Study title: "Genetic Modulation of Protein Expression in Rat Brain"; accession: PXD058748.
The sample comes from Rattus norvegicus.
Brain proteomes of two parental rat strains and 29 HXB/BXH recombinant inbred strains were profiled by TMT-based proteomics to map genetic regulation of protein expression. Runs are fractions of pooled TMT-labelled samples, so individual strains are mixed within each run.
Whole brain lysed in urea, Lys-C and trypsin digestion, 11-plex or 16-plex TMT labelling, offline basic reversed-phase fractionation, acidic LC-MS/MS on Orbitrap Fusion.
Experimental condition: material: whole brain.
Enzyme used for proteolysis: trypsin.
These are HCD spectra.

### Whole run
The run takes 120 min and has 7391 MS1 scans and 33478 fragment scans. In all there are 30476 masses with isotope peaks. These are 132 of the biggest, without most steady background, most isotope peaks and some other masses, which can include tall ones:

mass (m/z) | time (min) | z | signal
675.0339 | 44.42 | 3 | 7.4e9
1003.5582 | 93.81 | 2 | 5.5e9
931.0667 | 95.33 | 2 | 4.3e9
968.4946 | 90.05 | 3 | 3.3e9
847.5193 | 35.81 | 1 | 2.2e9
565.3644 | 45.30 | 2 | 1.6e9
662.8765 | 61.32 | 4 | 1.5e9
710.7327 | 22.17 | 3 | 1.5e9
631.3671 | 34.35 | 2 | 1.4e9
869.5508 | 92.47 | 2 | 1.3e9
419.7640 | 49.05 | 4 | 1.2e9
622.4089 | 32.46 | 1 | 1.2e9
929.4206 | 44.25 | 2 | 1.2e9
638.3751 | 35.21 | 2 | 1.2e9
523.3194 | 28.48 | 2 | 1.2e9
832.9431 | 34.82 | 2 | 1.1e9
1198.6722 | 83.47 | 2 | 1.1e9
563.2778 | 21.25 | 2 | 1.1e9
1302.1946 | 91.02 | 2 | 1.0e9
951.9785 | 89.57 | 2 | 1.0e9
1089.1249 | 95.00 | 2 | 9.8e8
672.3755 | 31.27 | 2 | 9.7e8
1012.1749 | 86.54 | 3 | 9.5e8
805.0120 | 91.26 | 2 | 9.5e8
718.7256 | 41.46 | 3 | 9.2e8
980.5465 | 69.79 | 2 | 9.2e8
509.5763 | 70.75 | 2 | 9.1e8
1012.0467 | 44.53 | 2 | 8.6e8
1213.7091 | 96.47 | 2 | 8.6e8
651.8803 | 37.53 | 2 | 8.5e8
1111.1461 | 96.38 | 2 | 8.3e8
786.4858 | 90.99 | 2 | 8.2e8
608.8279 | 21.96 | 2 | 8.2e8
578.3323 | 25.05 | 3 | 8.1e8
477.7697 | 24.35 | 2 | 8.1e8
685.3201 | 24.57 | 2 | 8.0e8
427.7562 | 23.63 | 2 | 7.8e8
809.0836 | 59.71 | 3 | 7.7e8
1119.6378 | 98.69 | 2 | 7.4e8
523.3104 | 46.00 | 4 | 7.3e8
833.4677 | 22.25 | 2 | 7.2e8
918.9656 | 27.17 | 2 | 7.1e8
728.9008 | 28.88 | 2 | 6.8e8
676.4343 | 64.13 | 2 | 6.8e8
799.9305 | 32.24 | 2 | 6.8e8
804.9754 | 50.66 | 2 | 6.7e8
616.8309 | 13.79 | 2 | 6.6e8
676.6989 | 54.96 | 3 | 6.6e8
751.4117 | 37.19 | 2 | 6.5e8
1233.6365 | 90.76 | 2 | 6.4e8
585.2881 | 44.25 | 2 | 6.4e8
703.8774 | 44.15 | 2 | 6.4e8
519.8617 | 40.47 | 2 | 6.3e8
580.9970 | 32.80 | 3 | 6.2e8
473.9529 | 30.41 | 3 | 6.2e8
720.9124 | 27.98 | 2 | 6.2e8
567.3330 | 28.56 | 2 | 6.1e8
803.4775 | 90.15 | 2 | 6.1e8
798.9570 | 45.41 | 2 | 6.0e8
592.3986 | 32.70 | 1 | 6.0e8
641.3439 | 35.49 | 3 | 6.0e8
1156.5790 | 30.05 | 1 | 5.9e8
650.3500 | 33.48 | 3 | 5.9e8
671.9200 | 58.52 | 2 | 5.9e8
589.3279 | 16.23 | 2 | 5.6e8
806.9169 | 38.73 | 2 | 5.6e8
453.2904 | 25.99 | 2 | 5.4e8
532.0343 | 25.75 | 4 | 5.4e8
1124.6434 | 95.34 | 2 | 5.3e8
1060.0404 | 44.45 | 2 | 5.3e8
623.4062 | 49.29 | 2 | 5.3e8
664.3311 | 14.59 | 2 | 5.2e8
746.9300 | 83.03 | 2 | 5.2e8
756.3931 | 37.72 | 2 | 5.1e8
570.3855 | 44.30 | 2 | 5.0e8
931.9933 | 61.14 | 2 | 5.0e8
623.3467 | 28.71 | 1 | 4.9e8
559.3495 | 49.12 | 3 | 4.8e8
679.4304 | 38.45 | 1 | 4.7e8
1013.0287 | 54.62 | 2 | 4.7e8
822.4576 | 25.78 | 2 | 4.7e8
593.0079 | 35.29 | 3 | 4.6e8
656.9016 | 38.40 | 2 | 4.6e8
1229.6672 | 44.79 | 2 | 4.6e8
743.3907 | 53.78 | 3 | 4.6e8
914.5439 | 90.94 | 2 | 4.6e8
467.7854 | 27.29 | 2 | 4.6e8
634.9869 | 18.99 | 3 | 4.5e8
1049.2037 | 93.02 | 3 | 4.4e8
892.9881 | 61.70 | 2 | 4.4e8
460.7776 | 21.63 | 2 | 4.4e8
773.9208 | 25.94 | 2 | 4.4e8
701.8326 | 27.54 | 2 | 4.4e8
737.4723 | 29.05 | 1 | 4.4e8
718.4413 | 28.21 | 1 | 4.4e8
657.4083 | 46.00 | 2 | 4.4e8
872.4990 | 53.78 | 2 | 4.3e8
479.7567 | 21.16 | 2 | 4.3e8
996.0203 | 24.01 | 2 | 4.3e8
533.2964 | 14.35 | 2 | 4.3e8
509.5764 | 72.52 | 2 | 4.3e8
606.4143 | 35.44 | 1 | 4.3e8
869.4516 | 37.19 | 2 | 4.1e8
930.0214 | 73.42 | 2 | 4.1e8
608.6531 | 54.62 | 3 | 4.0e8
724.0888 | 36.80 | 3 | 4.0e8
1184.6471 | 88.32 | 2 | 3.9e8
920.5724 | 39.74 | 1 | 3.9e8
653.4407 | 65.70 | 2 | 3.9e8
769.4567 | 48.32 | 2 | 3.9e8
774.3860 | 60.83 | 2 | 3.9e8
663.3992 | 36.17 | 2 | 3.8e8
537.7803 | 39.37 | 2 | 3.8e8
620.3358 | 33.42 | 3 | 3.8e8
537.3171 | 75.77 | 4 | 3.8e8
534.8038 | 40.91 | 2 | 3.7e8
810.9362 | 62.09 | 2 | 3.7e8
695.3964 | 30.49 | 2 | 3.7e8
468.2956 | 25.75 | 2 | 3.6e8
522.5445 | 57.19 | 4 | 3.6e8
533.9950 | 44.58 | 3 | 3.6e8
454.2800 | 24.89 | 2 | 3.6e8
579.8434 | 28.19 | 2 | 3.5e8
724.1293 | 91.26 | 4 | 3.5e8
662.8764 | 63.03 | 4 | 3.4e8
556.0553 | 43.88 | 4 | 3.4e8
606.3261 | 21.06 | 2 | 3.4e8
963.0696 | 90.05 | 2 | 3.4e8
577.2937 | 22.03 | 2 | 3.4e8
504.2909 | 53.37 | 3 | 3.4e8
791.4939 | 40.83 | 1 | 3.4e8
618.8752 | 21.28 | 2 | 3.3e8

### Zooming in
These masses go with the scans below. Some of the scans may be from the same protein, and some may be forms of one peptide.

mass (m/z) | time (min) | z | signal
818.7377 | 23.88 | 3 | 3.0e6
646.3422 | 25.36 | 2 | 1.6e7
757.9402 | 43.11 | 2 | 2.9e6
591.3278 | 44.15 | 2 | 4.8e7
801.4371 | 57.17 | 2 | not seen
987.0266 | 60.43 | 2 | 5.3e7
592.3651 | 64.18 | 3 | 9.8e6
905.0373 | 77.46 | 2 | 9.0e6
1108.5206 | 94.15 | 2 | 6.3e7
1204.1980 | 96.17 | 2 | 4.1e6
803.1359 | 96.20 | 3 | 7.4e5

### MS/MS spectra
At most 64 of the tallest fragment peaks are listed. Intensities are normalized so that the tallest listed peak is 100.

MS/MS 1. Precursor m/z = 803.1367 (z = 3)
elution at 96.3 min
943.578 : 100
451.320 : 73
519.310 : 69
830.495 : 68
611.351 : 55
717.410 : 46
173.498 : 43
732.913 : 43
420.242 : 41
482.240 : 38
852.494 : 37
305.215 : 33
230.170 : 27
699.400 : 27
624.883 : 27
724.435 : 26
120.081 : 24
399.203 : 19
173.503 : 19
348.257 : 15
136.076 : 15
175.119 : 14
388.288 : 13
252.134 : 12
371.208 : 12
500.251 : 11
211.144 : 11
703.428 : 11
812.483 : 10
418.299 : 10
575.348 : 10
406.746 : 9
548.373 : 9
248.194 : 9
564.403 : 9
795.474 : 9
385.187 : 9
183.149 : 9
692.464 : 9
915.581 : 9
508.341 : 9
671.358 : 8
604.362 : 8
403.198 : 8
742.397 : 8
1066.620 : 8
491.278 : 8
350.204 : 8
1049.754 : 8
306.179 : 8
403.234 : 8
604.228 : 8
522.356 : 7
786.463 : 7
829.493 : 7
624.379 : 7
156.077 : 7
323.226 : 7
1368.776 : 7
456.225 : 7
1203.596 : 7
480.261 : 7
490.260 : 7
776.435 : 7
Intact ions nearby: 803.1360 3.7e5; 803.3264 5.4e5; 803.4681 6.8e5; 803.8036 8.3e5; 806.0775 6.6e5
Interpreted peaks: 943.58 is b6+, 451.32 is y1+, 519.31 is b2+, 830.50 is b5+, 611.35 is y2+, 717.41 is b4+, 732.91 is y11++, 420.24 is b1+, 852.49 is y5+, 305.22 is tag ion, 699.40 is b4-H2O+, 724.44 is y3+, 120.08 is immonium F, 399.20 is internal-PPGF, 252.13 is internal-PPG, 500.25 is internal-PPGFT, 211.14 is internal-LP, 812.48 is b5-H2O+, 795.47 is y4+, 183.15 is internal-LP-CO, 915.58 is a6+, 403.20 is internal-PGFT, 1066.62 is y7+, 306.18 is y2++
Candidate: (tmtpro)-DVPTILPPGFTIGAIC(cam)K(tmtpro) (confidence 0.99)

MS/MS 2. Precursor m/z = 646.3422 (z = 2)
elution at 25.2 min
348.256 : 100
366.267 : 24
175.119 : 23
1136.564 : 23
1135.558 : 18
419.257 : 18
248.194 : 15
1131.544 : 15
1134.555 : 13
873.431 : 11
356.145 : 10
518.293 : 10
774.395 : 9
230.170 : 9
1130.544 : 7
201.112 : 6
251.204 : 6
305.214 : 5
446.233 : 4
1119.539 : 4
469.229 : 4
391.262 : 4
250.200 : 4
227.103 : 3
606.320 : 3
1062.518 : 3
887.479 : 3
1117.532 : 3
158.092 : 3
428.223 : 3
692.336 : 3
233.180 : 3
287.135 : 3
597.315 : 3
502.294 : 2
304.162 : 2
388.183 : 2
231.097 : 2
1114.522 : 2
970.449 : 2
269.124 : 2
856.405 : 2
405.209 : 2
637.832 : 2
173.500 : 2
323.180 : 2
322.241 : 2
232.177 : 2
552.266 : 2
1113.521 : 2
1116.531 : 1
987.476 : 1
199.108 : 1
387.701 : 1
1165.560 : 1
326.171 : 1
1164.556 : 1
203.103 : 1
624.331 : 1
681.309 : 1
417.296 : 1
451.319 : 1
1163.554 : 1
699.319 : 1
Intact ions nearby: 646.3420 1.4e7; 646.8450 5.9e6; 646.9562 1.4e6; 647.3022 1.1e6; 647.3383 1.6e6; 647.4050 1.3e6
Interpreted peaks: 175.12 is y1+, 419.26 is b1+, 873.43 is y7+, 356.15 is internal-PEE, 518.29 is y4+, 774.40 is b4+, 305.21 is tag ion, 469.23 is internal-PEEL, 391.26 is a1+, 887.48 is b5+, 158.09 is y1-NH3+, 287.14 is y2-NH3+, 304.16 is y2+, 388.18 is y3-NH3+, 856.41 is y7-NH3+, 405.21 is y3+, 637.83 is parent-NH3++, 699.32 is internal-PEELTE
Candidate: (tmtpro)-NPEELTER (confidence 0.99)

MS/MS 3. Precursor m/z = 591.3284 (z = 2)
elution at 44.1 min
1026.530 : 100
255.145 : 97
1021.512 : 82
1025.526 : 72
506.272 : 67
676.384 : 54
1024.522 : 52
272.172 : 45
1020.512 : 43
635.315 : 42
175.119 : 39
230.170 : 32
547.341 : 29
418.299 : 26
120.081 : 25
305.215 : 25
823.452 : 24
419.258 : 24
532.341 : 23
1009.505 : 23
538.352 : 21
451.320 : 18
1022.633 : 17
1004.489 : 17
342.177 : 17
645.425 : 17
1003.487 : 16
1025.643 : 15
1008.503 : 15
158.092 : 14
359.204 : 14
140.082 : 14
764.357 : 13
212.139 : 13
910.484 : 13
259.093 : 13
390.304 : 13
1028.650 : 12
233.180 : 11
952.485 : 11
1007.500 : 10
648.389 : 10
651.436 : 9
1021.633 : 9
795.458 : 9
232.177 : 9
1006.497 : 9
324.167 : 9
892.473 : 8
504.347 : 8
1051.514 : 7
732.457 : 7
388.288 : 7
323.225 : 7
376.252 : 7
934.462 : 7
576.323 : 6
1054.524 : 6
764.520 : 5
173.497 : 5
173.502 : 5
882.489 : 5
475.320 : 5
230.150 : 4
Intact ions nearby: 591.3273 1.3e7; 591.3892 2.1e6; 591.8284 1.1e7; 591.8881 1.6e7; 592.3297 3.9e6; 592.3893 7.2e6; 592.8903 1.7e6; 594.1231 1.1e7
Interpreted peaks: 255.15 is y2-NH3+, 506.27 is y4+, 676.38 is b3+, 272.17 is y2+, 635.32 is y5+, 175.12 is y1+, 547.34 is b2+, 418.30 is b1+, 120.08 is immonium F, 305.22 is tag ion, 823.45 is b4+, 342.18 is y3-NH3+, 158.09 is y1-NH3+, 359.20 is y3+, 764.36 is y6+, 910.48 is b5+, 390.30 is a1+, 648.39 is a3+, 795.46 is a4+, 892.47 is b5-H2O+, 882.49 is a5+
Candidate: (tmtpro)-IEEFSPR (confidence 0.50) or (tmtpro)-LEEFSPR (confidence 0.50)
The I/L forms fit the peaks equally well.

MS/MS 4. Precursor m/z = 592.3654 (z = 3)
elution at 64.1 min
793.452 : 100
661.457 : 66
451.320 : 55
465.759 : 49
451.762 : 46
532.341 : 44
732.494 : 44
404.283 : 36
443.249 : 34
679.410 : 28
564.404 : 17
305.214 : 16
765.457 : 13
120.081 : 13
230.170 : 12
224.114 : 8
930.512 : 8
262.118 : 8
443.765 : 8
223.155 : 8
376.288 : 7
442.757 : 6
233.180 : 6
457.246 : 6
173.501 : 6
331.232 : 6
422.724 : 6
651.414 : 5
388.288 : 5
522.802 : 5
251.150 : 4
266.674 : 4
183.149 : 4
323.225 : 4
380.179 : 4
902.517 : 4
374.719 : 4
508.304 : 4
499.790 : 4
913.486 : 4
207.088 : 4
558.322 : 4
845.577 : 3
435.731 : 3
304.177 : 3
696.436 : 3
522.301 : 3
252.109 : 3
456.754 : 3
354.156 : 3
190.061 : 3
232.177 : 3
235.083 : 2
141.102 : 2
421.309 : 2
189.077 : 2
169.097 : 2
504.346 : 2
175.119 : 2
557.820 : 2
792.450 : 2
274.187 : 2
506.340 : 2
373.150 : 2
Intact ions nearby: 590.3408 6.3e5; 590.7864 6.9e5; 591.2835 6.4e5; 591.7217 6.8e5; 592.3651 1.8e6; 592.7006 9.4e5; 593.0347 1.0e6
Interpreted peaks: 793.45 is b4+, 661.46 is y3+, 451.32 is y1+, 465.76 is b5++, 532.34 is b2+, 732.49 is y4+, 404.28 is b1+, 679.41 is b3+, 564.40 is y2+, 305.21 is tag ion, 765.46 is a4+, 120.08 is immonium F, 224.11 is internal-NH-CO, 930.51 is b5+, 262.12 is internal-FN, 223.16 is internal-HI-CO, 376.29 is a1+, 457.25 is b5-NH3++, 331.23 is y3++, 651.41 is a3+, 251.15 is internal-HI, 902.52 is a5+, 913.49 is b5-NH3+, 845.58 is y5+, 522.30 is b6++, 252.11 is internal-NH, 456.75 is b5-H2O++, 141.10 is internal-AP-CO, 169.10 is internal-AP, 504.35 is a2+, 557.82 is b7++
Candidate: (tmtpro)-VQFNHIAPLK(tmtpro) (confidence 0.99)

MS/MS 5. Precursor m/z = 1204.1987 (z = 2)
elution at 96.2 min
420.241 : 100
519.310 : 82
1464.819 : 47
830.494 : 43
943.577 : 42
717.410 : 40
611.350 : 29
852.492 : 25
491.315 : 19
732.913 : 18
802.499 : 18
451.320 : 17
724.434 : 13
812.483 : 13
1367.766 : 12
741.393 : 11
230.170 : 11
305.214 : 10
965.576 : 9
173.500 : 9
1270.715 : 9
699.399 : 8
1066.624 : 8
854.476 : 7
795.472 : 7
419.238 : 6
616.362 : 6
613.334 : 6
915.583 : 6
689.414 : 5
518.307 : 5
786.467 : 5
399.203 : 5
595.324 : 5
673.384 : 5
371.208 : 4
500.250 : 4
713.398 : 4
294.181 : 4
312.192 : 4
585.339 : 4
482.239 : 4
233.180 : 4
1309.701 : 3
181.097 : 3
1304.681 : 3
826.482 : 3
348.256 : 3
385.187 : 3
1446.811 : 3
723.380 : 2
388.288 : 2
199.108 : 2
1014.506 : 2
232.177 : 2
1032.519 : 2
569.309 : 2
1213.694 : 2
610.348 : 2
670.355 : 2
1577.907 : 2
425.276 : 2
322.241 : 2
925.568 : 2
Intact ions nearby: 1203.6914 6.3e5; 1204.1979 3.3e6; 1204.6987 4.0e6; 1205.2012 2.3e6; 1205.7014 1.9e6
Same neutral mass as scan 1, at another charge and at about the same time. Shared peaks include that scan's b6+, y1+, y2+, y3+, y4+, y5+, y7+ and y11++.
Interpreted peaks: 420.24 is b1+, 519.31 is b2+, 1464.82 is y11+, 830.49 is b5+, 943.58 is b6+, 717.41 is b4+, 611.35 is y2+, 852.49 is y5+, 491.32 is a2+, 732.91 is y11++, 802.50 is a5+, 451.32 is y1+, 724.43 is y3+, 812.48 is b5-H2O+, 1367.77 is y10+, 305.21 is tag ion, 965.58 is y6+, 1270.72 is y9+, 699.40 is b4-H2O+, 1066.62 is y7+, 795.47 is y4+, 616.36 is b3+, 613.33 is internal-PPGFTI, 915.58 is a6+, 689.41 is a4+, 399.20 is internal-PPGF, 500.25 is internal-PPGFT, 294.18 is internal-PTI-H2O, 312.19 is internal-PTI, 181.10 is internal-PT-H2O, 1446.81 is y11-H2O+, 199.11 is internal-PT, 1213.69 is y8+, 1577.91 is y12+, 425.28 is internal-PTIL, 925.57 is b6-H2O+
Candidate: (tmtpro)-DVPTILPPGFTIGAIC(cam)K(tmtpro) (confidence 0.99)

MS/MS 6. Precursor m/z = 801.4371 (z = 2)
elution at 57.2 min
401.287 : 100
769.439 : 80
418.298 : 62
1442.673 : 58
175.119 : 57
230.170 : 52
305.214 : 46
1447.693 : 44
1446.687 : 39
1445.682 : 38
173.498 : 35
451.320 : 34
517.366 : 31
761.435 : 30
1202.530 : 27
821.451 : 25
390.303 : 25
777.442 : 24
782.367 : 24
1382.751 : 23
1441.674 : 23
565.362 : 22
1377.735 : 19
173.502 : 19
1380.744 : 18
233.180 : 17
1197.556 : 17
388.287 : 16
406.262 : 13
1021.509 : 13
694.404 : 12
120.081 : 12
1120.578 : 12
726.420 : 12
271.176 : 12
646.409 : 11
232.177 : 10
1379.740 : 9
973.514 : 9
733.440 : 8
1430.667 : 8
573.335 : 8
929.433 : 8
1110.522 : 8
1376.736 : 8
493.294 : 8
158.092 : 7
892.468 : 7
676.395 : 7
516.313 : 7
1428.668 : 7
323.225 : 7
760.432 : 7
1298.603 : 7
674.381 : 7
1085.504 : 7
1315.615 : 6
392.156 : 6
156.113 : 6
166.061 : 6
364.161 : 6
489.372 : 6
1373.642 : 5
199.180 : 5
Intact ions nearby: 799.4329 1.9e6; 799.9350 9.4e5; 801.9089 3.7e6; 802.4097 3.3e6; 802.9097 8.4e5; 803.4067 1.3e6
Interpreted peaks: 769.44 is parent-CH4SO++, 418.30 is b1+, 305.21 is tag ion, 451.32 is y1+, 517.37 is b2+, 761.44 is b4+, 390.30 is a1+, 777.44 is y4-CH4SO+, 565.36 is y2+, 1021.51 is y6-CH4SO+, 694.40 is y3+, 1120.58 is y7-CH4SO+, 646.41 is b3+, 973.51 is b6-CH4SO+, 733.44 is a4+, 892.47 is y5-CH4SO+, 676.40 is y3-H2O+, 1085.50 is y6+, 489.37 is a2+
Candidate: (tmtpro)-LVEDM(ox)ENK(tmtpro) (confidence 0.99)

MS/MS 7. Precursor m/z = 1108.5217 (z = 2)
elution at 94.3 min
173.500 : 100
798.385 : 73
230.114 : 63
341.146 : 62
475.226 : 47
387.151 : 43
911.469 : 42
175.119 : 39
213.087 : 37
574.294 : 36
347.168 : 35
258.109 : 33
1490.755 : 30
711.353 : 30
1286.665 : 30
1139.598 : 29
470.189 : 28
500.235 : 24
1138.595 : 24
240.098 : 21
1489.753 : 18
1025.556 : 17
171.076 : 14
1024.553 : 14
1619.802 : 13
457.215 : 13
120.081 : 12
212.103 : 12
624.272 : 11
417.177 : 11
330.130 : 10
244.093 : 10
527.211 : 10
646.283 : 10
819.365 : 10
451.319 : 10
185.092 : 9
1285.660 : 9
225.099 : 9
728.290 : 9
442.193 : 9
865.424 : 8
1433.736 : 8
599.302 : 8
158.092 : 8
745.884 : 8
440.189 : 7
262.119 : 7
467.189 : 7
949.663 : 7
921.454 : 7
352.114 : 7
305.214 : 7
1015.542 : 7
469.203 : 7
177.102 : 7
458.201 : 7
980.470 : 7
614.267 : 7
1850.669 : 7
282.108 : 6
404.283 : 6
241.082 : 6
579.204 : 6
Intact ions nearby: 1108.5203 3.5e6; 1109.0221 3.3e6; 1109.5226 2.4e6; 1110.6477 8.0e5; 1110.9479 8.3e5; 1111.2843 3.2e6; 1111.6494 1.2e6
Interpreted peaks: 798.39 is y7+, 230.11 is a3+, 341.15 is internal-PDQ, 475.23 is y4+, 911.47 is y8+, 175.12 is y1+, 213.09 is internal-PD, 574.29 is y5+, 347.17 is y3+, 258.11 is b3+, 1490.76 is y13+ isotope, 711.35 is y6+, 1139.60 is y10+ isotope, 470.19 is b5+, 1138.60 is y10+, 240.10 is b3-H2O+, 1489.75 is y13+, 1025.56 is y9+ isotope, 171.08 is b2+, 1024.55 is y9+, 457.22 is y4-H2O+, 120.08 is immonium F, 244.09 is internal-DQ, 527.21 is internal-PDQEG, 185.09 is internal-SP, 1285.66 is y11+, 225.10 is internal-SH, 442.19 is a5+, 865.42 is y15-NH3++, 158.09 is y1-NH3+, 262.12 is internal-FN, 458.20 is y4-NH3+
Candidate: (ac)-AGSPDQEGFFNLLSHVQGDR (confidence 0.99)

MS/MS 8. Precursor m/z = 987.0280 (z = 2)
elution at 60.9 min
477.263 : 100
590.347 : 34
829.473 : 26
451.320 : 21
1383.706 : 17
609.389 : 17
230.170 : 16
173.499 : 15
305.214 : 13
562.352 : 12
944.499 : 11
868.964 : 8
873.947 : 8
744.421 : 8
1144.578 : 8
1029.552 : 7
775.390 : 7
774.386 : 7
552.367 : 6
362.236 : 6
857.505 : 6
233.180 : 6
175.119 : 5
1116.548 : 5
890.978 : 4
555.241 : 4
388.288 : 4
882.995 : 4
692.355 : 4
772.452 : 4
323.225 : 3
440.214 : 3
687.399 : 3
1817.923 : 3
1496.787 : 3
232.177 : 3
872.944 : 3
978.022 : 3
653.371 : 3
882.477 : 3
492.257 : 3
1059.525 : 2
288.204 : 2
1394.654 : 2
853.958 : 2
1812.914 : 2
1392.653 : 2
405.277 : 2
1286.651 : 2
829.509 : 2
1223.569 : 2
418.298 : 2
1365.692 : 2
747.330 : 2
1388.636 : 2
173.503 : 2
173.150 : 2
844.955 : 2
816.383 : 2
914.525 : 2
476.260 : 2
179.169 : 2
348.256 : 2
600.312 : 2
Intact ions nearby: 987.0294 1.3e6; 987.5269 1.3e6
Interpreted peaks: 477.26 is b2+, 590.35 is b3+, 829.47 is y5+, 451.32 is y1+, 1383.71 is y11+, 609.39 is y3+, 305.21 is tag ion, 562.35 is a3+, 944.50 is y6+, 744.42 is b5+, 1144.58 is b9+, 1029.55 is b8+, 552.37 is y2+, 362.24 is b1+, 857.51 is b6+, 1116.55 is y8+, 555.24 is internal-PGLGDD, 692.36 is y11++, 772.45 is y4+, 440.21 is internal-PGLGD, 687.40 is b4+, 1496.79 is y12+, 978.02 is parent-H2O++, 1059.53 is y7+, 1286.65 is y10+, 829.51 is a6+, 1365.69 is y11-H2O+, 914.53 is b7+
Candidate: (tmtpro)-GDIPGLGDDGYGTK(tmtpro) (confidence 0.99)

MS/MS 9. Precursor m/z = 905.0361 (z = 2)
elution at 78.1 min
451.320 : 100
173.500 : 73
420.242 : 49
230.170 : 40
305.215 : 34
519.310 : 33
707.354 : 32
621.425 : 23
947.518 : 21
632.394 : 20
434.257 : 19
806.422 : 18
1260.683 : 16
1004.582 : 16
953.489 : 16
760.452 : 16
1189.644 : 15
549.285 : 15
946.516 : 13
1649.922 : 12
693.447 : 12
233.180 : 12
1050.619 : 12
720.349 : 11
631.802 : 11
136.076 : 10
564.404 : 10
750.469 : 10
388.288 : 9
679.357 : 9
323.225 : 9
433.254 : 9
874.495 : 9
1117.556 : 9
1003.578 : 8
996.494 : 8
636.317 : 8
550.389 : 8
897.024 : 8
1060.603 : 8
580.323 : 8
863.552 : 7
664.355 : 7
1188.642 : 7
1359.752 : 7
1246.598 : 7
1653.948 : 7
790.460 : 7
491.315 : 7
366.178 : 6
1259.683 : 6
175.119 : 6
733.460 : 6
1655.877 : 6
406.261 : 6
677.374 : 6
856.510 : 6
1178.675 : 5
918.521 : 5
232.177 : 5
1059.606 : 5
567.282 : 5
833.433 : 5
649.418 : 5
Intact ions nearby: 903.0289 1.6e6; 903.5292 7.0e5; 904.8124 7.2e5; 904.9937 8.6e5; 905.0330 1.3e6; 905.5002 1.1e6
Interpreted peaks: 451.32 is y1+, 420.24 is b1+, 305.22 is tag ion, 519.31 is b2+, 621.43 is y3+, 632.39 is b3+, 760.45 is b4+, 946.52 is b6+, 750.47 is y4+, 550.39 is y2+, 863.55 is y5+, 1188.64 is b8+, 491.32 is a2+, 1259.68 is b9+, 918.52 is a6+, 1059.61 is b7+
Candidate: (tmtpro)-DVLQGELEAVK(tmtpro) (confidence 0.99)

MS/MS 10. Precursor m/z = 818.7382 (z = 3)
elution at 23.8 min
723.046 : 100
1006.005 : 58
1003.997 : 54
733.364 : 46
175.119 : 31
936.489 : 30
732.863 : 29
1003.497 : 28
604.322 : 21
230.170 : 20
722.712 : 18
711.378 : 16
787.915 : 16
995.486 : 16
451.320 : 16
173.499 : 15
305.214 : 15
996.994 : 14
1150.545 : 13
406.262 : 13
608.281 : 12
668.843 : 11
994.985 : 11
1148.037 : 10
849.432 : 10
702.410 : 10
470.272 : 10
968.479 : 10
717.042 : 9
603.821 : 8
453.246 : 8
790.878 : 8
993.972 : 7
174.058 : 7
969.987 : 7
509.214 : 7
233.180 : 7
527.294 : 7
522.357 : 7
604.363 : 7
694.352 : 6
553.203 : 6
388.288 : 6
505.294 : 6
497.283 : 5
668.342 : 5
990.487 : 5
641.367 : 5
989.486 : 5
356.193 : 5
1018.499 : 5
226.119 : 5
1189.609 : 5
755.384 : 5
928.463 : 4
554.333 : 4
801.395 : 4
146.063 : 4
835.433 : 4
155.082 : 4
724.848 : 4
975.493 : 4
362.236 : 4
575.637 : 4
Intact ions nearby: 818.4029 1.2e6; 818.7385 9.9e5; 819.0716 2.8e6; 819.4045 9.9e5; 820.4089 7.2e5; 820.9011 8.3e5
Interpreted peaks: 733.36 is y13++ isotope, 175.12 is y1+, 936.49 is y9+, 732.86 is y13++, 722.71 is y17+++, 711.38 is y7+, 305.21 is tag ion, 702.41 is internal-DPGK(tmtpro), 470.27 is y4+, 603.82 is y11++, 453.25 is y4-NH3+, 174.06 is b1+, 527.29 is y5+, 694.35 is y7-NH3+, 668.34 is y12++, 990.49 is b6+, 356.19 is y7++, 1189.61 is y11-NH3+, 146.06 is a1+
Candidate: (ac)-MDPGK(tmtpro)DEENRPQPSGPPTR (confidence 0.99)

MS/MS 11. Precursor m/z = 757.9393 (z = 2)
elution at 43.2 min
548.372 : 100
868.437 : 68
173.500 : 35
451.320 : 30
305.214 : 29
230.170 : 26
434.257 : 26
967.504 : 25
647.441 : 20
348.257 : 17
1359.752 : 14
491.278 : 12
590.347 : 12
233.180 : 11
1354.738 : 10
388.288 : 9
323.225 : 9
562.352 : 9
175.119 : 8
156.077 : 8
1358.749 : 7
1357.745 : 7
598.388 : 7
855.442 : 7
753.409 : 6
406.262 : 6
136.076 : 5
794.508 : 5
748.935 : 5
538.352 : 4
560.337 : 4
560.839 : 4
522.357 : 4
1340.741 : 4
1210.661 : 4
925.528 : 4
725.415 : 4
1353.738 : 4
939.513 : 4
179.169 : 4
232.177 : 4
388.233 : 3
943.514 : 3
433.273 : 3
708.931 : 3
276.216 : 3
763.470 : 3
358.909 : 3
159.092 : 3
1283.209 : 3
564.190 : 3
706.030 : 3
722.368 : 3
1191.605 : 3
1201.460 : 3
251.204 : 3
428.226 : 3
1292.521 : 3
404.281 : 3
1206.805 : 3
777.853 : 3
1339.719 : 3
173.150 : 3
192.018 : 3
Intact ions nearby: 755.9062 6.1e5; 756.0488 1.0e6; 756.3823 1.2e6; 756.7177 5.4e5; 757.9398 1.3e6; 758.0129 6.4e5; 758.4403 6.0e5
Interpreted peaks: 548.37 is y2+, 868.44 is b5+, 451.32 is y1+, 305.21 is tag ion, 434.26 is b1+, 967.50 is b6+, 647.44 is y3+, 491.28 is b2+, 590.35 is b3+, 562.35 is a3+, 753.41 is b4+, 406.26 is a1+, 136.08 is immonium Y, 748.94 is parent-H2O++, 925.53 is y5+, 725.42 is a4+, 939.51 is a6+
Candidate: (tmtpro)-EGVYDVPK(tmtpro) (confidence 0.99)

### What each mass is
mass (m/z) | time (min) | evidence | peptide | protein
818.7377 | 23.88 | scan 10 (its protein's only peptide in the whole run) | (ac)-MDPGK(tmtpro)DEENRPQPSGPPTR | Ercc1 (rests on one peptide)
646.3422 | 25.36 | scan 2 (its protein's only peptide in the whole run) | (tmtpro)-NPEELTER | Kcnj6 (rests on one peptide)
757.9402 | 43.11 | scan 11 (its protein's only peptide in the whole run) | (tmtpro)-EGVYDVPK(tmtpro) | Dab1 (rests on one peptide)
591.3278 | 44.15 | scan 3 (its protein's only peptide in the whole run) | (tmtpro)-IEEFSPR (I or L uncertain) | Cadm4 (rests on one peptide)
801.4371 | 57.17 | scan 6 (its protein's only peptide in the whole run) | (tmtpro)-LVEDM(ox)ENK(tmtpro) | Capzb (rests on one peptide)
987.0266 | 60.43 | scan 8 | (tmtpro)-GDIPGLGDDGYGTK(tmtpro) | Dlg2
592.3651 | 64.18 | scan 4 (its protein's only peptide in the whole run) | (tmtpro)-VQFNHIAPLK(tmtpro) | Cntnap2 (rests on one peptide)
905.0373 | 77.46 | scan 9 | (tmtpro)-DVLQGELEAVK(tmtpro) | Spag9
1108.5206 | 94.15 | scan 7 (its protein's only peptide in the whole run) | (ac)-AGSPDQEGFFNLLSHVQGDR | Pcp2 (rests on one peptide)
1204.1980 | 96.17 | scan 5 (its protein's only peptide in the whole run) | (tmtpro)-DVPTILPPGFTIGAIC(cam)K(tmtpro) | Hmbs (rests on one peptide)
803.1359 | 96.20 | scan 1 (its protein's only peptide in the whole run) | (tmtpro)-DVPTILPPGFTIGAIC(cam)K(tmtpro) | Hmbs (rests on one peptide)